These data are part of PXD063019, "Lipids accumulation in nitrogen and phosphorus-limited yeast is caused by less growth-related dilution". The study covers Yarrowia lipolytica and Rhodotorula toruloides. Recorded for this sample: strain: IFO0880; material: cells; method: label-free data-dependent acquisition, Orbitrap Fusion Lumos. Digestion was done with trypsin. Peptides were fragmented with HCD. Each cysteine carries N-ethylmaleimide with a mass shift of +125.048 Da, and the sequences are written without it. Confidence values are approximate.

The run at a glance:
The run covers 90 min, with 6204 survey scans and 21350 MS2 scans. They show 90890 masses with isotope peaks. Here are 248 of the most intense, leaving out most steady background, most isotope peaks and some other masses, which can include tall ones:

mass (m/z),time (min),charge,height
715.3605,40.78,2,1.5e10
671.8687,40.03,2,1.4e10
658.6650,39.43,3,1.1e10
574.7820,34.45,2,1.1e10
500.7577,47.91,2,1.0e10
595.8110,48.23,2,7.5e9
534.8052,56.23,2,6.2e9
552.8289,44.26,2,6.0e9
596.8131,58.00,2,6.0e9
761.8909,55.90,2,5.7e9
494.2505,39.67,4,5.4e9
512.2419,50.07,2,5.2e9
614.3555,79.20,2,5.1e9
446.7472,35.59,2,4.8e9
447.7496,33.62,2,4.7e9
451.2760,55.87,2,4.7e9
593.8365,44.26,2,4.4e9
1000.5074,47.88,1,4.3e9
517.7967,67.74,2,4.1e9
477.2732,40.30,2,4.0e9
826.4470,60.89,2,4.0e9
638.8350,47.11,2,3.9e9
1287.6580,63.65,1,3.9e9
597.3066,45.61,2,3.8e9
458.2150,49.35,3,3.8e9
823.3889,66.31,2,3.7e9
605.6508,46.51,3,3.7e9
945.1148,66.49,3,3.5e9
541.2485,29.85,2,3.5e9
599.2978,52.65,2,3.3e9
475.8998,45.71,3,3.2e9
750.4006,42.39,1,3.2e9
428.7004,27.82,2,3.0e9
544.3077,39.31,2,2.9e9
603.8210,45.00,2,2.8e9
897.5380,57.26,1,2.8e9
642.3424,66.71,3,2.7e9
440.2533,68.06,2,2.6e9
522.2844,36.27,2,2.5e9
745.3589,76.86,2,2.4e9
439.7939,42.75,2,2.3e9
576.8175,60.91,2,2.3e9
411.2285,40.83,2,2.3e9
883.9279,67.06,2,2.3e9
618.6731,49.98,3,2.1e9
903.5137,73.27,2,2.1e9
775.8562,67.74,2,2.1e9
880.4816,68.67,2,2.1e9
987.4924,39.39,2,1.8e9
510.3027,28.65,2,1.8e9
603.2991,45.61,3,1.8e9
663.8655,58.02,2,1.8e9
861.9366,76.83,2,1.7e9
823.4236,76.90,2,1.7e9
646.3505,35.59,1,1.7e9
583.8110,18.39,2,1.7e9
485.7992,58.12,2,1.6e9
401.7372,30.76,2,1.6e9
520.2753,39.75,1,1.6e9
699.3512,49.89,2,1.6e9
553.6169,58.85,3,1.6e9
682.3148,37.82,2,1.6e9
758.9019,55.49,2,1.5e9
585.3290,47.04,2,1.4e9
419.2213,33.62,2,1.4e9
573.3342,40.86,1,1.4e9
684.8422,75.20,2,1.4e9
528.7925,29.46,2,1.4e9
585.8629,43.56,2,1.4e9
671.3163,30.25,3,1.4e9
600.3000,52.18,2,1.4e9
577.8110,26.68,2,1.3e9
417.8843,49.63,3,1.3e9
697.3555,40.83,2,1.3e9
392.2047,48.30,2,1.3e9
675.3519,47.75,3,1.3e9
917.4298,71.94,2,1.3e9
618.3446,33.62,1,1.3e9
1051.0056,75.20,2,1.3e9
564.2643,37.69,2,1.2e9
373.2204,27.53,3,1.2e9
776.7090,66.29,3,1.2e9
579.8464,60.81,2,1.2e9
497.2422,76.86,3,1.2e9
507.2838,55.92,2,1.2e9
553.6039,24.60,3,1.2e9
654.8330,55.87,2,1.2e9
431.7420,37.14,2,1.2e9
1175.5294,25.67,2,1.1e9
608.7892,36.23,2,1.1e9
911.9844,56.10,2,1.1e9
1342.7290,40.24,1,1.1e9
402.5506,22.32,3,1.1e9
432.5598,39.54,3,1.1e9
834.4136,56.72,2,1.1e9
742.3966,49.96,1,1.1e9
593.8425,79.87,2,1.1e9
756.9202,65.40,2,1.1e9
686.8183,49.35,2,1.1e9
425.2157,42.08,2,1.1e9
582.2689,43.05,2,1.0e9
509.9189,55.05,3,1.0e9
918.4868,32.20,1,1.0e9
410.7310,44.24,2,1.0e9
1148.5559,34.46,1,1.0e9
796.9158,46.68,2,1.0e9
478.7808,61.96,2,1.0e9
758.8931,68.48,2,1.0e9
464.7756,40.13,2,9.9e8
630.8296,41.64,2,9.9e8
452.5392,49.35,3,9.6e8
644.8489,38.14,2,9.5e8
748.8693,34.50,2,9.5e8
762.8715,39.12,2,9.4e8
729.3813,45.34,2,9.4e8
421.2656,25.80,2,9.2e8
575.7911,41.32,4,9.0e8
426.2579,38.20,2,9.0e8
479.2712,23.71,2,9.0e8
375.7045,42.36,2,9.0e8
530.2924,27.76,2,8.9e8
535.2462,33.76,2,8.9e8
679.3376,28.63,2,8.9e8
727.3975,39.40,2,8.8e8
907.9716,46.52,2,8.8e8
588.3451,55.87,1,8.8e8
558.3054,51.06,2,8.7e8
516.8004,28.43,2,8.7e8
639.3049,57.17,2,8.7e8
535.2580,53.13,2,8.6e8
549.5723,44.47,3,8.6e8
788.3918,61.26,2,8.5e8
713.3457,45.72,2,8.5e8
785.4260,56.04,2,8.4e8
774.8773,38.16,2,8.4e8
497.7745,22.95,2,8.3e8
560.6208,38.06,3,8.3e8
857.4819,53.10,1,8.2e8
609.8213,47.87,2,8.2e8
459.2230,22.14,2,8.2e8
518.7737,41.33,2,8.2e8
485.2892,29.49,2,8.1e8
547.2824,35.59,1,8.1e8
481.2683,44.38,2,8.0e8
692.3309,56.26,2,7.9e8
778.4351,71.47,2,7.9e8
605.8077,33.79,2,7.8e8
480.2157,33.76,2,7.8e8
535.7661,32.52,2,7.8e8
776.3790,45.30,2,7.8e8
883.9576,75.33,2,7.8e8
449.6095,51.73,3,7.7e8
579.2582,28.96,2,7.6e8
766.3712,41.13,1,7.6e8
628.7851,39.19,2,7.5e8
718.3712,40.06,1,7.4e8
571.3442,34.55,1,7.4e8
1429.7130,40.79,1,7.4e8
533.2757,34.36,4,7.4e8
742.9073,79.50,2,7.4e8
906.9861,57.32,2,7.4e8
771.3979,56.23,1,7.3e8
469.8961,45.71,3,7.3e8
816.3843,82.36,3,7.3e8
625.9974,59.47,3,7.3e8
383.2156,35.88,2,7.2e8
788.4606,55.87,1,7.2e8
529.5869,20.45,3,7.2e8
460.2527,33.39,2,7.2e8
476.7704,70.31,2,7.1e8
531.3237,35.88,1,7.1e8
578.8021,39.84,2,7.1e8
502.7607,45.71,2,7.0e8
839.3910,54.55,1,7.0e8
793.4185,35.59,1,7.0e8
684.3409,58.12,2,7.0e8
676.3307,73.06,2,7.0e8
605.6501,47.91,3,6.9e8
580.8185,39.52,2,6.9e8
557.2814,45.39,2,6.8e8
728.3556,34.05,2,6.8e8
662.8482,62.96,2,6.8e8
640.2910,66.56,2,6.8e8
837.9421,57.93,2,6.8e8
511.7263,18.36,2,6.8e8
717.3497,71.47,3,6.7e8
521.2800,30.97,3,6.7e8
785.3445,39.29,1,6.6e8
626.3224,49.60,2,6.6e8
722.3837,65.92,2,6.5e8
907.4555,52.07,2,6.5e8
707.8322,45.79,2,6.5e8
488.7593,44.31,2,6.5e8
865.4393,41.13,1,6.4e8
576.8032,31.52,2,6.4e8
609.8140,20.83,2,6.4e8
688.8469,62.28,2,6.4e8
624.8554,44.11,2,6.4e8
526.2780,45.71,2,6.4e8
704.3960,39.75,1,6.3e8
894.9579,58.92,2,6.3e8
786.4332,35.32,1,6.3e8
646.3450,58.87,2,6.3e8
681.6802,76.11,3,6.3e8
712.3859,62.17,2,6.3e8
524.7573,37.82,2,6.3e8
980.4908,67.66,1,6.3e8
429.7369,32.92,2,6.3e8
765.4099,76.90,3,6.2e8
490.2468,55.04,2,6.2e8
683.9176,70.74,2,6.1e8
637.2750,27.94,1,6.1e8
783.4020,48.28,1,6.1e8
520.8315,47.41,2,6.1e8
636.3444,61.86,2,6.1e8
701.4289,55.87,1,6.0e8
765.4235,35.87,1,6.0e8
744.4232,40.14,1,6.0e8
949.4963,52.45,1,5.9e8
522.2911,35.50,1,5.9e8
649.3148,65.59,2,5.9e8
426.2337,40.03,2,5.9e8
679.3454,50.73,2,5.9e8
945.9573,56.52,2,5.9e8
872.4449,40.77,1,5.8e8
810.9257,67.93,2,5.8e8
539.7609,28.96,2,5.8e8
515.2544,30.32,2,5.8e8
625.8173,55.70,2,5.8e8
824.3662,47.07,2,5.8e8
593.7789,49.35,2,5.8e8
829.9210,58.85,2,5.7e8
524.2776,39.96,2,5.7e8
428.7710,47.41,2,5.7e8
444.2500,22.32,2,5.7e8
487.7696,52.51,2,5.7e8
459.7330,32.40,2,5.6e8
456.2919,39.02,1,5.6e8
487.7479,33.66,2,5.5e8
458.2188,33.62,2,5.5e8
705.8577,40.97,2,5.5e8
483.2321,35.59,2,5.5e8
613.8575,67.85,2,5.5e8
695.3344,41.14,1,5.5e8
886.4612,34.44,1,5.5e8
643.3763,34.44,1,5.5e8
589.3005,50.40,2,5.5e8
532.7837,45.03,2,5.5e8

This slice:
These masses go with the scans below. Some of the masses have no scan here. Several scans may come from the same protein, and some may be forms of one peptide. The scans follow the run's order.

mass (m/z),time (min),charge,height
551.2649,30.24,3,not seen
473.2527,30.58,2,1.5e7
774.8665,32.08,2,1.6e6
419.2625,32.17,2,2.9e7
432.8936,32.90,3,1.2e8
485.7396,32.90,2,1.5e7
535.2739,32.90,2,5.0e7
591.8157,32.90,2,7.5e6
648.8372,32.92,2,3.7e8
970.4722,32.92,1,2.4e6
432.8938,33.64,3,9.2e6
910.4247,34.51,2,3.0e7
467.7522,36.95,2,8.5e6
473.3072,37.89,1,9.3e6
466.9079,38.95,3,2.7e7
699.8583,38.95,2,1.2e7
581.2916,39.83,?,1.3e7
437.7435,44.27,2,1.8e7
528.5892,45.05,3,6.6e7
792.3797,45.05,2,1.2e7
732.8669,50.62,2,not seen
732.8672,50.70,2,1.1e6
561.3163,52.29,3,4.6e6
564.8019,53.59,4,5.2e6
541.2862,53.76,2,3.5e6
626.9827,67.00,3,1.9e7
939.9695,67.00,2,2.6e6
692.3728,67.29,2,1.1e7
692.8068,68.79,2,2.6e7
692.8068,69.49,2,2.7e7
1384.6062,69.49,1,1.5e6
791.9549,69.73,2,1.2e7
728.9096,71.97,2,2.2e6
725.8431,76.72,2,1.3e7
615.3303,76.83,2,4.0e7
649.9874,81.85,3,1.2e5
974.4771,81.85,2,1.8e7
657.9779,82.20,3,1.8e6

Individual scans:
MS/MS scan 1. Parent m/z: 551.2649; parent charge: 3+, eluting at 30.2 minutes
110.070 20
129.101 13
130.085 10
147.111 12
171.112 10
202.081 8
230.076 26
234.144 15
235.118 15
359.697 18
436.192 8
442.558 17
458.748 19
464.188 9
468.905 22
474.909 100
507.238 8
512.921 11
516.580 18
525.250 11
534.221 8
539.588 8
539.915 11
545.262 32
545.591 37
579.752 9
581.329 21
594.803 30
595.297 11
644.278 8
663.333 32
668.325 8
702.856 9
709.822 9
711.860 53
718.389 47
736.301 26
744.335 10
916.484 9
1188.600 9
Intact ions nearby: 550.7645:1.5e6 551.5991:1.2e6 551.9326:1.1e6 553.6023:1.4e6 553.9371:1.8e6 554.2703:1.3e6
Plausible peptides: unidentified

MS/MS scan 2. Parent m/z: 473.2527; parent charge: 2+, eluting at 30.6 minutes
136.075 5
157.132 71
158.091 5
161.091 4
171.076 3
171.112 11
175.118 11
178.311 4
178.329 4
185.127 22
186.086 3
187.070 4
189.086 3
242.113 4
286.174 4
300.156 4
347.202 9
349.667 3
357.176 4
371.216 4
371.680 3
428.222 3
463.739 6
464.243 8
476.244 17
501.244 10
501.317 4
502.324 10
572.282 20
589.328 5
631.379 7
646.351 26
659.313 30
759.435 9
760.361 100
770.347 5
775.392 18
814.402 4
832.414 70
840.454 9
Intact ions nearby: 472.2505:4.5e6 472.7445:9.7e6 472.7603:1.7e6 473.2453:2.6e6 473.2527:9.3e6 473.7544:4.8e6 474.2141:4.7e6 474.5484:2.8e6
Plausible peptides:
1. IGEGLEATR: 99%
From: Nrap protein-domain containing protein (FGENESH: predicted gene_2.164, A0A0K3C608)
Identified fragments: 158.091 y1-17, 171.112 b2, 175.118 y1, 300.156 b3, 347.202 y3, 357.176 b4, 464.243 precursor-18^2, 476.244 y4, 589.328 y5, 646.351 y6, 775.392 y7, 814.402 y8-18, 832.414 y8

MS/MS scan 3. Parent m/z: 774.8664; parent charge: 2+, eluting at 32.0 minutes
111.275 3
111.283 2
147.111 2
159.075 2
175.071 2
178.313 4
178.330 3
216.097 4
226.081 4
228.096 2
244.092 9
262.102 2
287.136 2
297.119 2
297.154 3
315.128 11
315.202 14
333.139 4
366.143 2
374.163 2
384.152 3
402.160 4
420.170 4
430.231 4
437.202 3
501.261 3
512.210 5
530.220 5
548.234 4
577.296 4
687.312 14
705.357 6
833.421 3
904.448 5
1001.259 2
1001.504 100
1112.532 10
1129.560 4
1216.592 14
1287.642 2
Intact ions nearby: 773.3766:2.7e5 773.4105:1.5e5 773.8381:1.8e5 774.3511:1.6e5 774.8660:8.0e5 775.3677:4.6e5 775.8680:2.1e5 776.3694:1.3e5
Plausible peptides:
1. SSSASQPAQQFDPAK: 99%
From: ATP-dependent 26S proteasome regulatory subunit (FGENESH: predicted gene_7.338, A0A0K3CHI5)
Identified fragments: 147.111 y1, 159.075 internal SA, 175.071 b2, 216.097 internal SQ, 244.092 b3-18, 262.102 b3, 287.136 internal ASQ, 297.154 internal QPA, 315.128 b4-18, 315.202 y3, 333.139 b4, 402.160 b5-18, 420.170 b5, 430.231 y4, 501.261 y9^2, 530.220 b6-18, 548.234 b6, 577.296 y5, 687.312 internal PAQQFD, 705.357 y6, 833.421 y7, 904.448 y8, 1001.504 y9, 1112.532 y10-17, 1129.560 y10, 1216.592 y11, 1287.642 y12

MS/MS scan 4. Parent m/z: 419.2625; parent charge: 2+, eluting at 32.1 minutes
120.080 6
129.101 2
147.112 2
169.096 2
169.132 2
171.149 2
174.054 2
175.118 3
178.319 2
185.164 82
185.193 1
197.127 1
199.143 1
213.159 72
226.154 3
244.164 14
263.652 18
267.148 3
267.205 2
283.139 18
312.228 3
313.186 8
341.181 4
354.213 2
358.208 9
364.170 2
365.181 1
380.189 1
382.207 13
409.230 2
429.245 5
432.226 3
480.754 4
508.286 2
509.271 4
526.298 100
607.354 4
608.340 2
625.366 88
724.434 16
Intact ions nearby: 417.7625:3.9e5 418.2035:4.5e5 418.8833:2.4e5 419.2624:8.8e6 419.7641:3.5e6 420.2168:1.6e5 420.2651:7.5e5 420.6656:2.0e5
Plausible peptides:
1. IVVPANPK: 99%
From: Nrap protein-domain containing protein (FGENESH: predicted gene_2.164, A0A0K3C608)
Identified fragments: 129.101 y1-18, 147.112 y1, 169.096 internal PA, 169.132 internal VP-28, 171.149 internal VV-28, 185.164 a2, 197.127 internal VP, 199.143 internal VV, 213.159 b2, 226.154 y2-18, 244.164 y2, 263.652 y5^2, 283.139 internal PAN, 312.228 b3, 313.186 y6^2, 341.181 y3-17, 358.208 y3, 380.189 internal PANP, 382.207 internal VPAN, 429.245 y4, 509.271 y5-17, 526.298 y5, 608.340 y6-17, 625.366 y6, 724.434 y7

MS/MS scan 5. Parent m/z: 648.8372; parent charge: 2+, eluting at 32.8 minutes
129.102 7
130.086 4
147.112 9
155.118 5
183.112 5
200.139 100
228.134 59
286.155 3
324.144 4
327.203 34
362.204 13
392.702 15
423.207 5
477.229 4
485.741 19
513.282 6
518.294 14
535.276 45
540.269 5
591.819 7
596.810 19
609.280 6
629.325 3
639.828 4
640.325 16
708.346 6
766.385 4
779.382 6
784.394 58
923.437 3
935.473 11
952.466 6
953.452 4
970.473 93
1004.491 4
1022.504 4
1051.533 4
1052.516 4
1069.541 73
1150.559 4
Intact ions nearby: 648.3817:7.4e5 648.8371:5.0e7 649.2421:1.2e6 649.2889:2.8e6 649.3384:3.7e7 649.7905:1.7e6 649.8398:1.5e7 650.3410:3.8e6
Plausible peptides:
1. NIVWHEGVSQK: 99%
From: Adenylyl-sulfate kinase (Rt10032_c06g2814, A0A511KEK0)
Identified fragments: 129.102 y1-18, 130.086 y1-17, 147.112 y1, 200.139 a2, 228.134 b2, 286.155 internal VW, 324.144 internal WH, 327.203 b3, 362.204 y3, 392.702 y7^2, 477.229 y8-17^2, 485.741 y8^2, 513.282 b4, 518.294 y5, 535.276 y9^2, 591.819 y10^2, 629.325 y6-18, 639.828 precursor-18^2, 640.325 precursor-17^2, 766.385 y7-18, 779.382 b6, 784.394 y7, 935.473 b8, 952.466 y8-18, 953.452 y8-17, 970.473 y8, 1004.491 b9-18, 1022.504 b9, 1051.533 y9-18, 1052.516 y9-17, 1069.541 y9, 1150.559 b10

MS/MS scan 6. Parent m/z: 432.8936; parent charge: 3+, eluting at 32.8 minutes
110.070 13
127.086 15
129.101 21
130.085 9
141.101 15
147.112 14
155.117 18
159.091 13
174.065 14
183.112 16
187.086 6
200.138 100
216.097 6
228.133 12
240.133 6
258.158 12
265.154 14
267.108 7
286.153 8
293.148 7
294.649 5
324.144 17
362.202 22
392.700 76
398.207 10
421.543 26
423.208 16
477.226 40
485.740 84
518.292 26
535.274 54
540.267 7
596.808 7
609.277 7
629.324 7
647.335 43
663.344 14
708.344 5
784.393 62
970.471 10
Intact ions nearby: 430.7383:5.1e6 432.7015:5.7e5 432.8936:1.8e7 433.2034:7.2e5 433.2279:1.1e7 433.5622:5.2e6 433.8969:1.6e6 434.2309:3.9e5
The same neutral mass as scan 5, at another charge and at about the same time. Recurring here: that scan's y1, y3, y5, y7, y7^2, y8, y8^2 and y9^2.
Plausible peptides:
1. NIVWHEGVSQK: 99%
From: Adenylyl-sulfate kinase (Rt10032_c06g2814, A0A511KEK0)
Identified fragments: 110.070 imm H, 129.101 y1-18, 130.085 y1-17, 147.112 y1, 159.091 imm W, 200.138 a2, 216.097 internal SQ, 228.133 b2, 258.158 internal VW-28, 267.108 internal HE, 286.153 internal VW, 324.144 internal WH, 362.202 y3, 392.700 y7^2, 477.226 y8-17^2, 485.740 y8^2, 518.292 y5, 535.274 y9^2, 629.324 y6-18, 647.335 y6, 784.393 y7, 970.471 y8

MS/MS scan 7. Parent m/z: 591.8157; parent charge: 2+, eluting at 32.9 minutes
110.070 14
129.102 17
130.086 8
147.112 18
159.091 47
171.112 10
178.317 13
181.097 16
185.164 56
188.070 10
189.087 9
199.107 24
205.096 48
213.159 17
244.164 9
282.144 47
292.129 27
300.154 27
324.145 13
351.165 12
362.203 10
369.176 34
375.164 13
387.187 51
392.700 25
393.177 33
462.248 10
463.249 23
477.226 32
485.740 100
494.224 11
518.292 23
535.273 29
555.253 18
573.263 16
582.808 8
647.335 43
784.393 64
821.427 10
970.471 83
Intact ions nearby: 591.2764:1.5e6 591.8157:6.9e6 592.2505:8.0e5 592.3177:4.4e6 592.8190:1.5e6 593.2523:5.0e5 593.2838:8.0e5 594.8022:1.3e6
Relative to scan 6, the neutral mass is about 114.04 Da lighter. The two peak together, so the shorter may have broken off the longer in the ion source. Shared peaks include scan 6's y3, y5, y6, y7, y7^2, y8, y8^2 and y9^2.
Plausible peptides:
1. IVWHEGVSQK: 99%
From: Adenylyl-sulfate kinase (Rt10032_c06g2814, A0A511KEK0)
Identified fragments: 110.070 imm H, 129.102 y1-18, 130.086 y1-17, 147.112 y1, 159.091 imm W, 185.164 a2, 213.159 b2, 324.145 internal WH, 362.203 y3, 392.700 y7^2, 477.226 y8-17^2, 485.740 y8^2, 518.292 y5, 535.273 y9^2, 582.808 precursor-18^2, 647.335 y6, 784.393 y7, 821.427 b7, 970.471 y8

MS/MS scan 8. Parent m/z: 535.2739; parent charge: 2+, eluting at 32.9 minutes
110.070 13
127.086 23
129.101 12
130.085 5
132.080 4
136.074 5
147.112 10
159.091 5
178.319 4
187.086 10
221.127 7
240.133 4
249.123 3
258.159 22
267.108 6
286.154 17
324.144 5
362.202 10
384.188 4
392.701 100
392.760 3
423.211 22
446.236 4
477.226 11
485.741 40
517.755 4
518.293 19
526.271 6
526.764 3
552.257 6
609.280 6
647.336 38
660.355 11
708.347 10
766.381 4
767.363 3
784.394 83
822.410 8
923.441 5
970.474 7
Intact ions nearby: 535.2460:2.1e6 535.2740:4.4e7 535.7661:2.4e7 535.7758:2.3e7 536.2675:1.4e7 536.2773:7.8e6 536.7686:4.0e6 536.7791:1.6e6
Against scan 7, this peptide measures about 113.08 Da lighter. The two peak together, so the shorter may have broken off the longer in the ion source. Shared peaks include that scan's y1, y3, y5, y6, y7, y7^2, y8 and y8^2. Shifted by that mass: that scan's b7 to 708.347 (b6 here).
Plausible peptides:
1. VWHEGVSQK: 99%
From: Adenylyl-sulfate kinase (Rt10032_c06g2814, A0A511KEK0)
Identified fragments: 110.070 imm H, 129.101 y1-18, 130.085 y1-17, 147.112 y1, 159.091 imm W, 258.159 a2, 267.108 internal HE, 286.154 b2, 324.144 internal WH, 362.202 y3, 384.188 y7-17^2, 392.701 y7^2, 423.211 b3, 477.226 y8-17^2, 485.741 y8^2, 518.293 y5, 526.271 precursor-18^2, 526.764 precursor-17^2, 552.257 b4, 609.280 b5, 647.336 y6, 708.347 b6, 766.381 y7-18, 767.363 y7-17, 784.394 y7, 923.441 b8, 970.474 y8

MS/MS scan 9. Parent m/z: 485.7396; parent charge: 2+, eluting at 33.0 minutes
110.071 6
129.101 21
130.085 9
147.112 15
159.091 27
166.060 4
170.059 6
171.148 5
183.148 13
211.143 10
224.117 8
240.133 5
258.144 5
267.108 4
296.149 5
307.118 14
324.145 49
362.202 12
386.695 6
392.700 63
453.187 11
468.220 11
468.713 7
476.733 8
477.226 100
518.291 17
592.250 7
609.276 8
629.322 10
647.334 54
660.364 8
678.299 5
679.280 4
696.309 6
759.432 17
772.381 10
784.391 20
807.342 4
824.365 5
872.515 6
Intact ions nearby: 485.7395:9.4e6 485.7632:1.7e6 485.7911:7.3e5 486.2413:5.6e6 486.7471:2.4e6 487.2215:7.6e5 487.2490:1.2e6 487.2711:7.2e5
Relative to scan 8, this peptide measures about 99.07 Da lighter. The two peak together, so the shorter may have broken off the longer in the ion source. Recurring here: that scan's y1, y3, y5, y6, y7 and y7^2. Moved by the same mass: that scan's b3 to 324.145 (b2 here), b4 to 453.187 (b3 here), b6 to 609.276 (b5 here), b8 to 824.365 (b7 here).
Plausible peptides:
1. WHEGVSQK: 99%
From: Adenylyl-sulfate kinase (Rt10032_c06g2814, A0A511KEK0)
Identified fragments: 110.071 imm H, 129.101 y1-18, 130.085 y1-17, 147.112 y1, 159.091 imm W, 258.144 y2-17, 267.108 internal HE, 296.149 a2, 324.145 b2, 362.202 y3, 392.700 y7^2, 453.187 b3, 476.733 precursor-18^2, 477.226 precursor-17^2, 518.291 y5, 609.276 b5, 629.322 y6-18, 647.334 y6, 678.299 b6-18, 696.309 b6, 784.391 y7, 807.342 b7-17, 824.365 b7

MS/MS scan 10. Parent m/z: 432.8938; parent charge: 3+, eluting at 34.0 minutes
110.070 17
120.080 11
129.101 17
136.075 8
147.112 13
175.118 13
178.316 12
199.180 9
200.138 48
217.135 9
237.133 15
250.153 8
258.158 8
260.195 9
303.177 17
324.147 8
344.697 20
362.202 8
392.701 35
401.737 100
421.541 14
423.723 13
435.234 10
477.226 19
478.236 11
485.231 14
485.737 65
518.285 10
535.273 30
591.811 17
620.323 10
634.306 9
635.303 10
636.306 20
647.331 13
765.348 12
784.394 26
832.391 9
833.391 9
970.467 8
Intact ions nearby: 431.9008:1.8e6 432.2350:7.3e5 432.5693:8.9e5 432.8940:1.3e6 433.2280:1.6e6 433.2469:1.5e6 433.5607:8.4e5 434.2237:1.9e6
Same neutral mass as scan 5, at another charge. Recurring here: scan 5's y3, y5, y7, y7^2, y8, y8^2, y9^2 and y10^2.
Plausible peptides:
1. NIVWHEGVSQK: 99%
From: Adenylyl-sulfate kinase (Rt10032_c06g2814, A0A511KEK0)
Identified fragments: 110.070 imm H, 129.101 y1-18, 147.112 y1, 200.138 a2, 362.202 y3, 392.701 y7^2, 477.226 y8-17^2, 485.737 y8^2, 518.285 y5, 535.273 y9^2, 591.811 y10^2, 647.331 y6, 784.394 y7, 970.467 y8

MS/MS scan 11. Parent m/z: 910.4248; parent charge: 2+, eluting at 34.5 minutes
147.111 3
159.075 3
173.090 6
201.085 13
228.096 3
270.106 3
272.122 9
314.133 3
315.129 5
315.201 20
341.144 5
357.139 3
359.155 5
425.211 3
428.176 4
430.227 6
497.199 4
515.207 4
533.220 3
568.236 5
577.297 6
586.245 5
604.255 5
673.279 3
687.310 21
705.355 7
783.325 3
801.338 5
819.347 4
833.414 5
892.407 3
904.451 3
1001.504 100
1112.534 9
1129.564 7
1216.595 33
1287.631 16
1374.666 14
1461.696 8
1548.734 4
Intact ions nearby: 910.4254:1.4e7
Relative to scan 3, the neutral mass is about 271.12 Da heavier. Shared peaks include scan 3's y5, y6, y7, y8, y9, y10, y11 and y12. Shifted by that mass: that scan's b3 to 533.220 (b6 here), b4 to 604.255 (b7 here), b6 to 819.347 (b9 here).
Plausible peptides:
1. AEASSSASQPAQQFDPAK: 99%
From: ATP-dependent 26S proteasome regulatory subunit (FGENESH: predicted gene_7.338, A0A0K3CHI5)
Identified fragments: 147.111 y1, 159.075 internal AS, 173.090 a2, 201.085 b2, 272.122 b3, 315.201 y3, 341.144 b4-18, 359.155 b4, 425.211 internal QPAQ, 428.176 b5-18, 430.227 y4, 515.207 b6-18, 533.220 b6, 577.297 y5, 586.245 b7-18, 604.255 b7, 673.279 b8-18, 687.310 internal PAQQFD, 705.355 y6, 801.338 b9-18, 819.347 b9, 833.414 y7, 904.451 y8, 1001.504 y9, 1112.534 y10-17, 1129.564 y10, 1216.595 y11, 1287.631 y12, 1374.666 y13, 1461.696 y14, 1548.734 y15

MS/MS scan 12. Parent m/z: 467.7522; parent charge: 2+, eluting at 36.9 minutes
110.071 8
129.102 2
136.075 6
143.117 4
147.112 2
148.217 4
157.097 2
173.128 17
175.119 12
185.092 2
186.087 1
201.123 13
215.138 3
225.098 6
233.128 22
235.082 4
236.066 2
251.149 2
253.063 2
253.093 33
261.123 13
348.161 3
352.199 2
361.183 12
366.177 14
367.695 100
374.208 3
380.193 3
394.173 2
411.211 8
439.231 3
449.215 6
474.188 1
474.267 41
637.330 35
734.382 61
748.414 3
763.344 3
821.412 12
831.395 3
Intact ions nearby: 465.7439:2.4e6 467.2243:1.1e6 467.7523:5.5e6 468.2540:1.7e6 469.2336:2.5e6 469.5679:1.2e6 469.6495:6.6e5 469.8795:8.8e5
Plausible peptides:
1. ISPYLADR: 99%
From: Adenylyl-sulfate kinase (Rt10032_c06g2814, A0A511KEK0)
Identified fragments: 136.075 imm Y, 157.097 internal SP-28, 173.128 a2, 175.119 y1, 185.092 internal SP, 201.123 b2, 233.128 internal PY-28, 261.123 internal PY, 361.183 y3, 367.695 y6^2, 374.208 internal PYL, 411.211 y7^2, 474.267 y4, 637.330 y5, 734.382 y6, 821.412 y7

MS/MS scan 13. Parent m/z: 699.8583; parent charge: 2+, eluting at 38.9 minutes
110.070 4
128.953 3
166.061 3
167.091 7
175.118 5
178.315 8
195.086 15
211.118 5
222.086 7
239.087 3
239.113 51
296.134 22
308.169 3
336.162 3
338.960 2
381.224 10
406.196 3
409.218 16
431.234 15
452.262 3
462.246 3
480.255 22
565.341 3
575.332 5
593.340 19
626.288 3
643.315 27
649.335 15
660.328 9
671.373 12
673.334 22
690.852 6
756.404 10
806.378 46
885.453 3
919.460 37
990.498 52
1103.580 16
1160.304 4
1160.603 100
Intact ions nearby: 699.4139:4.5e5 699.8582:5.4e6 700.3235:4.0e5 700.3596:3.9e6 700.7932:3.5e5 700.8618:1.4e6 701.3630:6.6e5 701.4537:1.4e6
Plausible peptides:
1. THGLAIYPDQAGR: 99%
From: Pre-mRNA-splicing factor SYF1 (FGENESH: predicted gene_4.98, A0A0K3CGZ9)
Identified fragments: 110.070 imm H, 167.091 internal HG-28, 175.118 y1, 195.086 internal HG, 211.118 a2, 239.113 b2, 296.134 b3, 308.169 internal HGL, 381.224 a4, 409.218 b4, 431.234 y4, 452.262 a5, 462.246 b5-18, 480.255 b5, 565.341 a6, 575.332 b6-18, 593.340 b6, 626.288 y6-17, 643.315 y6, 649.335 y12^2, 690.852 precursor-18^2, 756.404 b7, 806.378 y7, 919.460 y8, 990.498 y9, 1103.580 y10, 1160.603 y11

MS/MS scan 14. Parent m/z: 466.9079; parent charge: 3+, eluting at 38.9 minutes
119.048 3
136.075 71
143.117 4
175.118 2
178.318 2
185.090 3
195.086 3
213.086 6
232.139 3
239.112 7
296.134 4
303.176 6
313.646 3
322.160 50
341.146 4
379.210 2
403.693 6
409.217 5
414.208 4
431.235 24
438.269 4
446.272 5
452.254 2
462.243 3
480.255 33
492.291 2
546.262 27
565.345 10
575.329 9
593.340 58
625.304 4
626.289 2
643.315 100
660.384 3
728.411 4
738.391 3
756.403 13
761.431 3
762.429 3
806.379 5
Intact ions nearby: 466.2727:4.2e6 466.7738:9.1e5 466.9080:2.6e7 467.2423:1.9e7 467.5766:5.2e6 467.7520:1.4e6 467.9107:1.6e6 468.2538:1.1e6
The same neutral mass as scan 13, at another charge and at about the same time. Recurring here: scan 13's b4, b5, b6, b7, y1, y4, y6 and y7.
Plausible peptides:
1. THGLAIYPDQAGR: 99%
From: Pre-mRNA-splicing factor SYF1 (FGENESH: predicted gene_4.98, A0A0K3CGZ9)
Identified fragments: 136.075 imm Y, 175.118 y1, 185.090 internal PD-28, 195.086 internal HG, 213.086 internal PD, 232.139 y2, 239.112 b2, 296.134 b3, 303.176 y3, 313.646 y6-17^2, 322.160 y6^2, 341.146 internal PDQ, 379.210 internal HGLA, 403.693 y7^2, 409.217 b4, 414.208 y4-17, 431.235 y4, 462.243 b5-18, 480.255 b5, 546.262 y5, 565.345 a6, 575.329 b6-18, 593.340 b6, 625.304 y6-18, 626.289 y6-17, 643.315 y6, 728.411 a7, 738.391 b7-18, 756.403 b7, 806.379 y7

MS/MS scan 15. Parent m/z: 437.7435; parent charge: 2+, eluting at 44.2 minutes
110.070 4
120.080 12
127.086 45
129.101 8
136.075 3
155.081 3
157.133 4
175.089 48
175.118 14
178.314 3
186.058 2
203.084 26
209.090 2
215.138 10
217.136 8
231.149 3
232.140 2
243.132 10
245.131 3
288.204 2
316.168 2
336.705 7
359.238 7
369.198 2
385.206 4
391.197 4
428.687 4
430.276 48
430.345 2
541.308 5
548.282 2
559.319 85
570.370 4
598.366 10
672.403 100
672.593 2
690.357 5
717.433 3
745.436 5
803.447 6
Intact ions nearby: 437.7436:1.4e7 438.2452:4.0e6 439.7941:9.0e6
Plausible peptides:
1. AMIEAALR: 99%
From: BY PROTMAP: gi|342320983|gb|EGU12921.1| putative Nucleoside-diphosphate-sugar epimerase [Rhodotorula glutinis ATCC 204091] (FGENESH: predicted gene_5.413, A0A0K3CEL5)
Identified fragments: 175.089 a2, 175.118 y1, 203.084 b2, 215.138 internal IE-28, 217.136 internal MI-28, 243.132 internal IE, 245.131 internal MI, 288.204 y2, 316.168 b3, 336.705 y6^2, 359.238 y3, 385.206 internal IEAA, 430.276 y4, 541.308 y5-18, 559.319 y5, 672.403 y6, 803.447 y7

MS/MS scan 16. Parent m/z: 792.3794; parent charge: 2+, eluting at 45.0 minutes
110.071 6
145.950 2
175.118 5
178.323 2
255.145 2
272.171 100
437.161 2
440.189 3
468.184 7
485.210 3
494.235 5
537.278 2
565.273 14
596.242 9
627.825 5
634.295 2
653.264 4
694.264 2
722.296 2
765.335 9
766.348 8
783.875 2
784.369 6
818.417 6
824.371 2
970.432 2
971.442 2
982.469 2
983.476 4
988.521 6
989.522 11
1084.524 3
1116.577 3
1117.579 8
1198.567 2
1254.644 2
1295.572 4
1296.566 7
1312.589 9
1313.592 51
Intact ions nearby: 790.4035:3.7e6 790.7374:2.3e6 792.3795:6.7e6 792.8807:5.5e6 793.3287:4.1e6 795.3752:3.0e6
Plausible peptides:
1. SNEHQGIGFLNDPR: 99%
From: BY PROTMAP: gi|342320526|gb|EGU12466.1| ATP dependent helicase [Rhodotorula glutinis ATCC 204091] (FGENESH: predicted gene_7.148, A0A0K3CH32)
Identified fragments: 110.071 imm H, 175.118 y1, 255.145 y2-17, 272.171 y2, 440.189 a4, 468.184 b4, 596.242 b5, 653.264 b6, 766.348 b7, 783.875 precursor-17^2, 818.417 y7, 970.432 b9, 971.442 b9 M+1, 988.521 y9, 1116.577 y10, 1295.572 b12-17, 1312.589 b12

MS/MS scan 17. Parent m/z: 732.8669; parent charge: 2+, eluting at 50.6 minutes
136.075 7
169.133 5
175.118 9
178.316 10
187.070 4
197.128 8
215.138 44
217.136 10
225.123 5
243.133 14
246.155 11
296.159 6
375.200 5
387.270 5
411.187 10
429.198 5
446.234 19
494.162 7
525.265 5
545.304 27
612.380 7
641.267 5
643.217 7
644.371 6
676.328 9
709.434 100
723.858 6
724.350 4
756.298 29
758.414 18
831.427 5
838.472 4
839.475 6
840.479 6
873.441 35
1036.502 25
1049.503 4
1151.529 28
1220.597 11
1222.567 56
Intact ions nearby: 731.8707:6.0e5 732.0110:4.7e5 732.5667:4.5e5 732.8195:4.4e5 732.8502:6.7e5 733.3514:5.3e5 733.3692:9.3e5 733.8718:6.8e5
Plausible peptides:
1. LM(+15.99)GHDADPPQVLR: 98%
From: BY PROTMAP: gi|342320526|gb|EGU12466.1| ATP dependent helicase [Rhodotorula glutinis ATCC 204091] (FGENESH: predicted gene_7.148, A0A0K3CH32)
Identified fragments: 175.118 y1, 197.128 b2-64, 387.270 y3, 612.380 y5, 641.267 b6, 676.328 y12^2, 709.434 y6, 723.858 precursor-18^2, 724.350 precursor-17^2, 756.298 b7

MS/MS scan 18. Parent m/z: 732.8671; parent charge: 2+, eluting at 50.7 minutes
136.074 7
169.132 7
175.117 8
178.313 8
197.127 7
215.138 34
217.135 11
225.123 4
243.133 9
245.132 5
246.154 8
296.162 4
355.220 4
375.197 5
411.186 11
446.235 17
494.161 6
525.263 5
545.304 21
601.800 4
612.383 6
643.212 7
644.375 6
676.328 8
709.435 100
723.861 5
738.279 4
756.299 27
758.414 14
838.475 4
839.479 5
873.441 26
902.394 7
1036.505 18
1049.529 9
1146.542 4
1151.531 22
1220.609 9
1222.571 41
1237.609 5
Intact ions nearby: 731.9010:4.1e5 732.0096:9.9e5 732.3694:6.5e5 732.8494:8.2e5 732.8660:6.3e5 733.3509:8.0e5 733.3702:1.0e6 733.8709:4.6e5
Same precursor as scan 17 and at about the same time. Recurring here: scan 17's b7, y1, y5, y6 and y12^2.
Plausible peptides:
1. LM(+15.99)GHDADPPQVLR: 85%
2. LMGH(+15.99)DADPPQVLR: 5%
From: BY PROTMAP: gi|342320526|gb|EGU12466.1| ATP dependent helicase [Rhodotorula glutinis ATCC 204091] (FGENESH: predicted gene_7.148, A0A0K3CH32)
Identified fragments under the best match: 175.117 y1, 197.127 b2-64, 355.220 y6^2, 612.383 y5, 676.328 y12^2, 709.435 y6, 723.861 precursor-18^2, 738.279 b7-18, 756.299 b7

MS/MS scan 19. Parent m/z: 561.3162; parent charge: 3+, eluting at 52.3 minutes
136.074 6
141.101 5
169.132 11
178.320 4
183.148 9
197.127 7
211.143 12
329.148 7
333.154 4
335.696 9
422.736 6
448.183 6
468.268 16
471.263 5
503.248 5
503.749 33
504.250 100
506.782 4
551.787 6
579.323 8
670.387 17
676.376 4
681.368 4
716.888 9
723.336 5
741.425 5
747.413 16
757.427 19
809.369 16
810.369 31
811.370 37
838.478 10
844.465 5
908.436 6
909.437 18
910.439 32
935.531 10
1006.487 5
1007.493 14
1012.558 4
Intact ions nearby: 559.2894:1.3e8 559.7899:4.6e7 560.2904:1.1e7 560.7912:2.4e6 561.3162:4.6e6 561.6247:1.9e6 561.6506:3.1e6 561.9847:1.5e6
Plausible peptides:
1. APPRIPDPPAPVVEAR: 90%
From: Vta1 like-domain containing protein (AAT19DRAFT_14056, A0A2T0AAI8)
Identified fragments: 141.101 a2, 335.696 y6^2, 422.736 b8^2, 468.268 y9^2, 471.263 b9^2, 506.782 b10^2, 579.323 internal PRIPD, 670.387 y6, 676.376 internal PPRIPD, 741.425 y7, 747.413 b7, 757.427 y14^2, 838.478 y8, 844.465 b8, 935.531 y9, 1012.558 b10

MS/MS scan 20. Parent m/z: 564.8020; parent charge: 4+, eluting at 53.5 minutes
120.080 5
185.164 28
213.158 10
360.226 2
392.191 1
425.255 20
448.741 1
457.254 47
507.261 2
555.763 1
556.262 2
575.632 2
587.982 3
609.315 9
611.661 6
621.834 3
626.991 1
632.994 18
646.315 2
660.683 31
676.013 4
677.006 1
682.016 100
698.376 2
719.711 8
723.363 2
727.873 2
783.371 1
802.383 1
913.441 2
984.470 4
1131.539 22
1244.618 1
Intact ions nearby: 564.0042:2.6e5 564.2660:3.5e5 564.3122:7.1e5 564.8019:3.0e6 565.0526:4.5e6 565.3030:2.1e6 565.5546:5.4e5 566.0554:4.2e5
Plausible peptides:
1. VIFATNRPDTLDPALM(+15.99)RPGR: 90%
From: ATP-dependent 26S proteasome regulatory subunit (FGENESH: predicted gene_7.338, A0A0K3CHI5)
Identified fragments: 120.080 imm F, 185.164 a2, 213.158 b2, 360.226 b3, 425.255 y8-64^2, 448.741 y8-17^2, 457.254 y8^2, 575.632 y15^3, 609.315 y16^3, 621.834 y11^2, 632.994 y17^3, 682.016 y18^3, 719.711 y19^3, 727.873 y13^2

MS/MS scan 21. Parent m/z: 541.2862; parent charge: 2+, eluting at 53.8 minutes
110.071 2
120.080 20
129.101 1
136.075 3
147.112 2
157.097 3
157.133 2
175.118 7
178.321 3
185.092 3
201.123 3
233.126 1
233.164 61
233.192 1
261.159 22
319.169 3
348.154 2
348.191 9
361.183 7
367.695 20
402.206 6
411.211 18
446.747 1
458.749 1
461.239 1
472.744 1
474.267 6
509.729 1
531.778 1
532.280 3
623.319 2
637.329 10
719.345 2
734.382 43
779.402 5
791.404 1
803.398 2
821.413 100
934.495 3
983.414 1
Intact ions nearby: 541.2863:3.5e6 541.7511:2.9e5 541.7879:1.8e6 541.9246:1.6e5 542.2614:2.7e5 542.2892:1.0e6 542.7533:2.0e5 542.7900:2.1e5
Against scan 12, this peptide measures about 147.07 Da heavier. The peaks in common include that scan's y1, y3, y4, y5, y6, y6^2, y7 and y7^2. Shifted by that mass: scan 12's b2 to 348.191 (b3 here).
Plausible peptides:
1. FISPYLADR: 99%
From: Adenylyl-sulfate kinase (Rt10032_c06g2814, A0A511KEK0)
Identified fragments: 120.080 imm F, 136.075 imm Y, 157.097 internal SP-28, 175.118 y1, 185.092 internal SP, 201.123 internal IS, 233.164 a2, 261.159 b2, 319.169 y5^2, 348.154 internal SPY, 348.191 b3, 361.183 y3, 367.695 y6^2, 402.206 y7-18^2, 411.211 y7^2, 458.749 y8-18^2, 461.239 internal ISPY, 474.267 y4, 532.280 precursor-18^2, 637.329 y5, 734.382 y6, 803.398 y7-18, 821.413 y7, 934.495 y8

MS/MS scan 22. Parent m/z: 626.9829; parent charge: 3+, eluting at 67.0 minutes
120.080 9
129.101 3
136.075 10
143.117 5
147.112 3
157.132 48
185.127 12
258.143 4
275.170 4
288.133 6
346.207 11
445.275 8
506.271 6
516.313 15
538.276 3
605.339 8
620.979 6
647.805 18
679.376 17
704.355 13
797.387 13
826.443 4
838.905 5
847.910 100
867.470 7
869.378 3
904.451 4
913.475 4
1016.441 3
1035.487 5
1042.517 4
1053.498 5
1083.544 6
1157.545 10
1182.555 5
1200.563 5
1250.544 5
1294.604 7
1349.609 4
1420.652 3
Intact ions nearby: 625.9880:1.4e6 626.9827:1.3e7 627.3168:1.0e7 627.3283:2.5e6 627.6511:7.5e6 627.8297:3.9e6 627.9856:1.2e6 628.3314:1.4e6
Plausible peptides:
1. AITWLHDESFYAVAQK: 99%
From: U three protein 7 (Rt10032_c25g6752, A0A511KS20)
Identified fragments: 120.080 imm F, 129.101 y1-18, 136.075 imm Y, 147.112 y1, 157.132 a2, 185.127 b2, 258.143 y2-17, 275.170 y2, 288.133 internal TW, 346.207 y3, 445.275 y4, 516.313 y5, 538.276 internal TWLH, 620.979 precursor-18^3, 647.805 y11^2, 679.376 y6, 797.387 y13^2, 826.443 y7, 838.905 y14-18^2, 847.910 y14^2, 904.451 y15^2, 913.475 y8, 1035.487 b9-18, 1042.517 y9, 1053.498 b9, 1157.545 y10, 1182.555 b10-18, 1200.563 b10, 1294.604 y11

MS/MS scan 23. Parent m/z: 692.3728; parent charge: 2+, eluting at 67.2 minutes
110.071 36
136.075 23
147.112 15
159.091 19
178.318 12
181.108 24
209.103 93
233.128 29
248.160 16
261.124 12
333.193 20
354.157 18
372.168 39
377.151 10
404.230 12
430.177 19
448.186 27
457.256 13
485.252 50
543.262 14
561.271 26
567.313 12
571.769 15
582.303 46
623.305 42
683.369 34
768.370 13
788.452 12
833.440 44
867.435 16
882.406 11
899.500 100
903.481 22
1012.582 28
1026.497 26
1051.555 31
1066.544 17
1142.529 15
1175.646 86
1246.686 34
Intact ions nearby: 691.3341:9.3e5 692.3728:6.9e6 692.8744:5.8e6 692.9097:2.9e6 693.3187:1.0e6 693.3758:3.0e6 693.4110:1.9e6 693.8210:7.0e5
Plausible peptides:
1. HAYIPADVLAWK: 99%
From: HAD-like domain-containing protein (AAT19DRAFT_14572, A0A2T0A8A2)
Identified fragments: 110.071 imm H, 136.075 imm Y, 147.112 y1, 159.091 imm W, 181.108 a2, 209.103 b2, 333.193 y2, 354.157 b3-18, 372.168 b3, 404.230 y3, 457.256 a4, 485.252 b4, 567.313 internal PADVLA, 582.303 b5, 683.369 precursor-18^2, 768.370 b7, 867.435 b8, 899.500 y8, 1012.582 y9, 1051.555 b10, 1175.646 y10, 1246.686 y11

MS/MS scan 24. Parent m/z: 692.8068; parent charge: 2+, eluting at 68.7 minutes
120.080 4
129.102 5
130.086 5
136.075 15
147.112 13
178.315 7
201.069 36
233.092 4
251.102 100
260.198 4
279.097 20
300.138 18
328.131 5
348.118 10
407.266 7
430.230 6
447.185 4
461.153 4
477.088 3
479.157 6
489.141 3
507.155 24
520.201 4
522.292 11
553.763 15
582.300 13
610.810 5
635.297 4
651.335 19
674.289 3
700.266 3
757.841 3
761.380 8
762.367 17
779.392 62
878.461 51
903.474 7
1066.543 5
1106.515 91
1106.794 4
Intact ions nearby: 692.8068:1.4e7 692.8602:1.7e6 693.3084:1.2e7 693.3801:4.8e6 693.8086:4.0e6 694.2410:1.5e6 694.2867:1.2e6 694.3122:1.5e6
Plausible peptides:
1. DYCVQEDFLK: 99%
From: ATP-dependent 26S proteasome regulatory subunit (FGENESH: predicted gene_7.338, A0A0K3CHI5)
Identified fragments: 120.080 imm F, 129.102 y1-18, 130.086 y1-17, 136.075 imm Y, 147.112 y1, 251.102 a2, 260.198 y2, 279.097 b2, 300.138 internal CV-28, 328.131 internal CV, 407.266 y3, 479.157 a3, 489.141 b3-18, 507.155 b3, 520.201 internal QEDF, 522.292 y4, 553.763 y8^2, 635.297 y9^2, 651.335 y5, 761.380 y6-18, 762.367 y6-17, 779.392 y6, 878.461 y7, 1106.515 y8

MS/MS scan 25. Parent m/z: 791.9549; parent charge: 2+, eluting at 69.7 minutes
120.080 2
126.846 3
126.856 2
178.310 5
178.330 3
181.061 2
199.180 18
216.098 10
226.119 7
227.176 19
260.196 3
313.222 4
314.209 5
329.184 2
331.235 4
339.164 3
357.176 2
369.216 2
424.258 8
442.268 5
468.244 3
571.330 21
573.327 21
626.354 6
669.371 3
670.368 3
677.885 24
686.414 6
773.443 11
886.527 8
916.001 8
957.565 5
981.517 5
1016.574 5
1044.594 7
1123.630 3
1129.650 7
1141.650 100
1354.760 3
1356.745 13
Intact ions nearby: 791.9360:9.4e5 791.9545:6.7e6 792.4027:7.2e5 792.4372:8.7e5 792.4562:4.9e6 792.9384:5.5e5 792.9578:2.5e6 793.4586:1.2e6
Plausible peptides:
1. LLSQPSALSLPSEIK: 99%
From: Phosphatidylethanolamine-binding protein PEBP (AAT19DRAFT_8718, A0A2T0AI50)
Identified fragments: 199.180 a2, 216.098 internal SQ, 226.119 internal QP, 227.176 b2, 260.196 y2, 314.209 b3, 329.184 internal LSQ, 369.216 internal PSAL, 424.258 b4-18, 442.268 b4, 571.330 y11^2, 573.327 y5, 626.354 b6, 670.368 y13-17^2, 686.414 y6, 773.443 y7, 886.527 y8, 957.565 y9, 1044.594 y10, 1123.630 y11-18, 1141.650 y11, 1356.745 y13

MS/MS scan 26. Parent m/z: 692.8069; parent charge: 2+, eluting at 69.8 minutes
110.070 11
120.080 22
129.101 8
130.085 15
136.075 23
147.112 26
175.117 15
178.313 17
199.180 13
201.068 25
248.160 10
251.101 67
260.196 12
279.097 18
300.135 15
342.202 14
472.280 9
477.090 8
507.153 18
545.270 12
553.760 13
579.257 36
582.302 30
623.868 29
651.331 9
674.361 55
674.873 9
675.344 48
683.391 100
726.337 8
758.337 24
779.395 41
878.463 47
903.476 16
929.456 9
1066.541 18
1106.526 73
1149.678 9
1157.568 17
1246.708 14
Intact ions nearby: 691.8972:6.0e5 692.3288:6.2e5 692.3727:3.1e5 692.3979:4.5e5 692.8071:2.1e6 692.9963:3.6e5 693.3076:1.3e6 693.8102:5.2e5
The same precursor as scan 24. Shared peaks include that scan's b3, y1, y2, y5, y6, y7, y8 and y8^2.
Plausible peptides:
1. DYCVQEDFLK: 99%
From: ATP-dependent 26S proteasome regulatory subunit (FGENESH: predicted gene_7.338, A0A0K3CHI5)
Identified fragments: 120.080 imm F, 129.101 y1-18, 130.085 y1-17, 136.075 imm Y, 147.112 y1, 251.101 a2, 260.196 y2, 279.097 b2, 507.153 b3, 553.760 y8^2, 651.331 y5, 779.395 y6, 878.463 y7, 1106.526 y8

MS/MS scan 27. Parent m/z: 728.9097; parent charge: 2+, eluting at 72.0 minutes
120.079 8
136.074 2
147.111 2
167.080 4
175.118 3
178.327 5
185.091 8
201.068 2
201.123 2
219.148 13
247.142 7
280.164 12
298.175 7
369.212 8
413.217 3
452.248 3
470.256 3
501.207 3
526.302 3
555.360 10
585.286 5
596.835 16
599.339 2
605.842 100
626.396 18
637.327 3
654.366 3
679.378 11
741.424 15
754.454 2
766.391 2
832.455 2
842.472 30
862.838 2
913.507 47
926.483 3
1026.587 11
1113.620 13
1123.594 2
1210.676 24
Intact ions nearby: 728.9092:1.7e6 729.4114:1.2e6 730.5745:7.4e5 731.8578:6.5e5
Plausible peptides:
1. VFPSIATDAPVLAR: 99%
From: BY PROTMAP: gi|342320983|gb|EGU12921.1| putative Nucleoside-diphosphate-sugar epimerase [Rhodotorula glutinis ATCC 204091] (FGENESH: predicted gene_5.413, A0A0K3CEL5)
Identified fragments: 120.079 imm F, 167.080 internal PS-18, 175.118 y1, 185.091 internal PS, 201.123 internal SI, 219.148 a2, 247.142 b2, 280.164 internal PSI-18, 298.175 internal PSI, 369.212 internal PSIA, 413.217 b4-18, 526.302 b5-18, 555.360 y5, 585.286 internal PSIATD, 596.835 y12-18^2, 605.842 y12^2, 626.396 y6, 679.378 y13^2, 741.424 y7, 842.472 y8, 913.507 y9, 1026.587 y10, 1113.620 y11, 1210.676 y12

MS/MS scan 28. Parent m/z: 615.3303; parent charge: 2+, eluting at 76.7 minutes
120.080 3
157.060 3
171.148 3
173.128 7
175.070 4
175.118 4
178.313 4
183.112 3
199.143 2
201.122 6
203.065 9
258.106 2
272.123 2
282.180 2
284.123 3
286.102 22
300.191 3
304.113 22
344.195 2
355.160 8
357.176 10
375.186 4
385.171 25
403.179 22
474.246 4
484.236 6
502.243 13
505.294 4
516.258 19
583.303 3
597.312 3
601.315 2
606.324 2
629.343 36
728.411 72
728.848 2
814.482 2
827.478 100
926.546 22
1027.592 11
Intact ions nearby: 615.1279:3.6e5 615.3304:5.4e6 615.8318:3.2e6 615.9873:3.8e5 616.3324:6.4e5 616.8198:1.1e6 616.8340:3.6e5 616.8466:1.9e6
Plausible peptides:
1. SDTVVVLLCR: 99%
From: BY PROTMAP: gi|342320526|gb|EGU12466.1| ATP dependent helicase [Rhodotorula glutinis ATCC 204091] (FGENESH: predicted gene_7.148, A0A0K3CH32)
Identified fragments: 171.148 internal VV-28, 173.128 internal TV-28, 175.070 a2, 175.118 y1, 183.112 internal TV-18, 199.143 internal VV, 201.122 internal TV, 203.065 b2, 282.180 internal TVV-18, 286.102 b3-18, 300.191 internal TVV, 304.113 b3, 375.186 a4, 385.171 b4-18, 403.179 b4, 484.236 b5-18, 502.243 b5, 505.294 y8-18^2, 516.258 y3, 583.303 b6-18, 601.315 b6, 606.324 precursor-18^2, 629.343 y4, 728.411 y5, 827.478 b8, 926.546 y7, 1027.592 y8

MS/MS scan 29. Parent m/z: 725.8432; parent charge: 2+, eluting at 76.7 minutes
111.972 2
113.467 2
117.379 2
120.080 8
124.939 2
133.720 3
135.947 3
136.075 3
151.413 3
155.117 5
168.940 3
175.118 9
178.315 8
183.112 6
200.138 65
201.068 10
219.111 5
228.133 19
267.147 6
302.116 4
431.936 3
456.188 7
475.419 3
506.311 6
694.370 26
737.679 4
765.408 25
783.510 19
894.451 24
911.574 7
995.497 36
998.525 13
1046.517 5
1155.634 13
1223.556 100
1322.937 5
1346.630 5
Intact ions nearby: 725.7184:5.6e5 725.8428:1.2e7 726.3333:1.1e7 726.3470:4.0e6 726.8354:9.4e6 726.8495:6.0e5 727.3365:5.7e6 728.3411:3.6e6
Plausible peptides:
1. NICTEAGMFAIR: 99%
From: ATP-dependent 26S proteasome regulatory subunit (FGENESH: predicted gene_7.338, A0A0K3CHI5)
Identified fragments: 120.080 imm F, 175.118 y1, 200.138 a2, 219.111 internal FA, 228.133 b2, 456.188 b3, 506.311 y4, 694.370 y6, 765.408 y7, 894.451 y8, 995.497 y9, 1223.556 y10

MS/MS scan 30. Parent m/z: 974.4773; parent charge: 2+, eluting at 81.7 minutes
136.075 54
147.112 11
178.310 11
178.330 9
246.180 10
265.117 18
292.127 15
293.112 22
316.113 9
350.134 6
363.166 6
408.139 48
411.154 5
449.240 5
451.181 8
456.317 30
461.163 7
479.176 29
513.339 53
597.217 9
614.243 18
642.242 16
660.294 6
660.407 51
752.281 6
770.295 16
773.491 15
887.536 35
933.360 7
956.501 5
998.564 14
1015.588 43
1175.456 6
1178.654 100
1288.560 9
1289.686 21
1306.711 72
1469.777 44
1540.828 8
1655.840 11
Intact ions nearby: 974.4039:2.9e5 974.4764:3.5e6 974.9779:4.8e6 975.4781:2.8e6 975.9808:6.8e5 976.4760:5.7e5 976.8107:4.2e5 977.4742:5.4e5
Plausible peptides:
1. YEDAYQYQNIFGPLVK: 99%
From: BY PROTMAP: gi|342320526|gb|EGU12466.1| ATP dependent helicase [Rhodotorula glutinis ATCC 204091] (FGENESH: predicted gene_7.148, A0A0K3CH32)
Identified fragments: 136.075 imm Y, 147.112 y1, 246.180 y2, 265.117 a2, 292.127 internal YQ, 293.112 b2, 316.113 internal EDA, 350.134 internal DAY, 363.166 internal AYQ, 408.139 b3, 451.181 a4, 456.317 y4, 461.163 b4-18, 479.176 b4, 513.339 y5, 614.243 a5, 642.242 b5, 660.407 y6, 752.281 b6-18, 770.295 b6, 773.491 y7, 887.536 y8, 933.360 b7, 998.564 y9-17, 1015.588 y9, 1175.456 b9, 1178.654 y10, 1289.686 y11-17, 1306.711 y11, 1469.777 y12, 1655.840 y14

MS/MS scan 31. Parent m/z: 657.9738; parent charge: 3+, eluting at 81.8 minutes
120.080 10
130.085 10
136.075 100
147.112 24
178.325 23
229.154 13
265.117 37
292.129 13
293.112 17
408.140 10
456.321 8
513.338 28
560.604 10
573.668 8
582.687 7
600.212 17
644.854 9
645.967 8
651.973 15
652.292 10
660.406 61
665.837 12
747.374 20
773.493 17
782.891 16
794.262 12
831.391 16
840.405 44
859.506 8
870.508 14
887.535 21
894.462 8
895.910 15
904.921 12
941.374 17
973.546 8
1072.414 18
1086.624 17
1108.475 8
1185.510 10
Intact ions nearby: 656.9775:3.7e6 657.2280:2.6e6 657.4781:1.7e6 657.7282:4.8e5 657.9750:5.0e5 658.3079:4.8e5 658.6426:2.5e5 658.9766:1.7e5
Plausible peptides: no peptide assigned

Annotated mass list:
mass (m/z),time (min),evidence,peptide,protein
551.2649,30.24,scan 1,unknown,-
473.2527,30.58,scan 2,IGEGLEATR,Nrap protein-domain containing protein (A0A0K3C608)
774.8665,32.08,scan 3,SSSASQPAQQFDPAK,ATP-dependent 26S proteasome regulatory subunit (A0A0K3CHI5)
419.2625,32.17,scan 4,IVVPANPK,Nrap protein-domain containing protein (A0A0K3C608)
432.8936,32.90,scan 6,NIVWHEGVSQK,Adenylyl-sulfate kinase (A0A511KEK0)
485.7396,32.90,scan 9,WHEGVSQK,Adenylyl-sulfate kinase (A0A511KEK0)
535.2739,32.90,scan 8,VWHEGVSQK,Adenylyl-sulfate kinase (A0A511KEK0)
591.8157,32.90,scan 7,IVWHEGVSQK,Adenylyl-sulfate kinase (A0A511KEK0)
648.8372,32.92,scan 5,NIVWHEGVSQK,Adenylyl-sulfate kinase (A0A511KEK0)
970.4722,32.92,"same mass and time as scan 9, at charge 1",WHEGVSQK,Adenylyl-sulfate kinase (A0A511KEK0)
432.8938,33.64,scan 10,NIVWHEGVSQK,Adenylyl-sulfate kinase (A0A511KEK0)
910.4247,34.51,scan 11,AEASSSASQPAQQFDPAK,ATP-dependent 26S proteasome regulatory subunit (A0A0K3CHI5)
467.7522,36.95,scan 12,ISPYLADR,Adenylyl-sulfate kinase (A0A511KEK0)
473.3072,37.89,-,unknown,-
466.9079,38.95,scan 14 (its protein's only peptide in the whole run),THGLAIYPDQAGR,Pre-mRNA-splicing factor SYF1 (A0A0K3CGZ9) (rests on one peptide)
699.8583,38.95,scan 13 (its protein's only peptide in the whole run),THGLAIYPDQAGR,Pre-mRNA-splicing factor SYF1 (A0A0K3CGZ9) (rests on one peptide)
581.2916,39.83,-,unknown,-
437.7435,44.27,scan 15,AMIEAALR,BY PROTMAP: gi|342320983|gb|EGU12921.1| putative Nucleoside-diphosphate-sugar epimerase [Rhodotorula glutinis ATCC 204091] (A0A0K3CEL5)
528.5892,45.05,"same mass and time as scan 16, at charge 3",SNEHQGIGFLNDPR,BY PROTMAP: gi|342320526|gb|EGU12466.1| ATP dependent helicase [Rhodotorula glutinis ATCC 204091] (A0A0K3CH32)
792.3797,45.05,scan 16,SNEHQGIGFLNDPR,BY PROTMAP: gi|342320526|gb|EGU12466.1| ATP dependent helicase [Rhodotorula glutinis ATCC 204091] (A0A0K3CH32)
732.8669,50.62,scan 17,LM(+15.99)GHDADPPQVLR,BY PROTMAP: gi|342320526|gb|EGU12466.1| ATP dependent helicase [Rhodotorula glutinis ATCC 204091] (A0A0K3CH32)
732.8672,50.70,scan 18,LM(+15.99)GHDADPPQVLR (site uncertain),BY PROTMAP: gi|342320526|gb|EGU12466.1| ATP dependent helicase [Rhodotorula glutinis ATCC 204091] (A0A0K3CH32)
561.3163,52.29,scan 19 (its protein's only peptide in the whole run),APPRIPDPPAPVVEAR,Vta1 like-domain containing protein (A0A2T0AAI8) (rests on one peptide)
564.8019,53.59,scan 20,VIFATNRPDTLDPALM(+15.99)RPGR,ATP-dependent 26S proteasome regulatory subunit (A0A0K3CHI5)
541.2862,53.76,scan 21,FISPYLADR,Adenylyl-sulfate kinase (A0A511KEK0)
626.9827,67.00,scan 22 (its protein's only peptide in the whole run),AITWLHDESFYAVAQK,U three protein 7 (A0A511KS20) (rests on one peptide)
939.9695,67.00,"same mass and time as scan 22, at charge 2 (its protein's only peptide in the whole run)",AITWLHDESFYAVAQK,U three protein 7 (A0A511KS20) (rests on one peptide)
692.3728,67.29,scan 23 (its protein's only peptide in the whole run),HAYIPADVLAWK,HAD-like domain-containing protein (A0A2T0A8A2) (rests on one peptide)
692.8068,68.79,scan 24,DYCVQEDFLK,ATP-dependent 26S proteasome regulatory subunit (A0A0K3CHI5)
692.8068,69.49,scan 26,DYCVQEDFLK,ATP-dependent 26S proteasome regulatory subunit (A0A0K3CHI5)
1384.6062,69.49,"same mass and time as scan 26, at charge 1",DYCVQEDFLK,ATP-dependent 26S proteasome regulatory subunit (A0A0K3CHI5)
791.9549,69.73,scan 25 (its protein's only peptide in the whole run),LLSQPSALSLPSEIK,Phosphatidylethanolamine-binding protein PEBP (A0A2T0AI50) (rests on one peptide)
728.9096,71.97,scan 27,VFPSIATDAPVLAR,BY PROTMAP: gi|342320983|gb|EGU12921.1| putative Nucleoside-diphosphate-sugar epimerase [Rhodotorula glutinis ATCC 204091] (A0A0K3CEL5)
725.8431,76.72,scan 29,NICTEAGMFAIR,ATP-dependent 26S proteasome regulatory subunit (A0A0K3CHI5)
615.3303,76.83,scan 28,SDTVVVLLCR,BY PROTMAP: gi|342320526|gb|EGU12466.1| ATP dependent helicase [Rhodotorula glutinis ATCC 204091] (A0A0K3CH32)
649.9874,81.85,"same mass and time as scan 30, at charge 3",YEDAYQYQNIFGPLVK,BY PROTMAP: gi|342320526|gb|EGU12466.1| ATP dependent helicase [Rhodotorula glutinis ATCC 204091] (A0A0K3CH32)
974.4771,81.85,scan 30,YEDAYQYQNIFGPLVK,BY PROTMAP: gi|342320526|gb|EGU12466.1| ATP dependent helicase [Rhodotorula glutinis ATCC 204091] (A0A0K3CH32)
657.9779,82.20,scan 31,unknown,-

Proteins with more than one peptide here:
- Scans 2 and 4: 2 peptides of Nrap protein-domain containing protein (FGENESH: predicted gene_2.164, A0A0K3C608). These scans cover residues 611-618 and 893-901 of its 1308 residues.
- Scans 3, 11, 20, 24, 26 and 29: 5 peptides of ATP-dependent 26S proteasome regulatory subunit (FGENESH: predicted gene_7.338, A0A0K3CHI5). These scans cover residues 2-19, 289-308, 359-370 and 374-383 of its 403 residues.
- Scans 5, 6, 7, 8, 9, 10, 12 and 21: 6 peptides of Adenylyl-sulfate kinase (Rt10032_c06g2814, A0A511KEK0). These scans cover residues 14-24 and 113-121 of its 208 residues.
- Scans 15 and 27: 2 peptides of BY PROTMAP: gi|342320983|gb|EGU12921.1| putative Nucleoside-diphosphate-sugar epimerase [Rhodotorula glutinis ATCC 204091] (FGENESH: predicted gene_5.413, A0A0K3CEL5). These scans cover residues 204-225 of its 261 residues.
- Scans 16, 17, 18, 28 and 30: 4 peptides of BY PROTMAP: gi|342320526|gb|EGU12466.1| ATP dependent helicase [Rhodotorula glutinis ATCC 204091] (FGENESH: predicted gene_7.148, A0A0K3CH32). These scans cover residues 192-201, 287-302, 437-449 and 837-850 of its 1086 residues.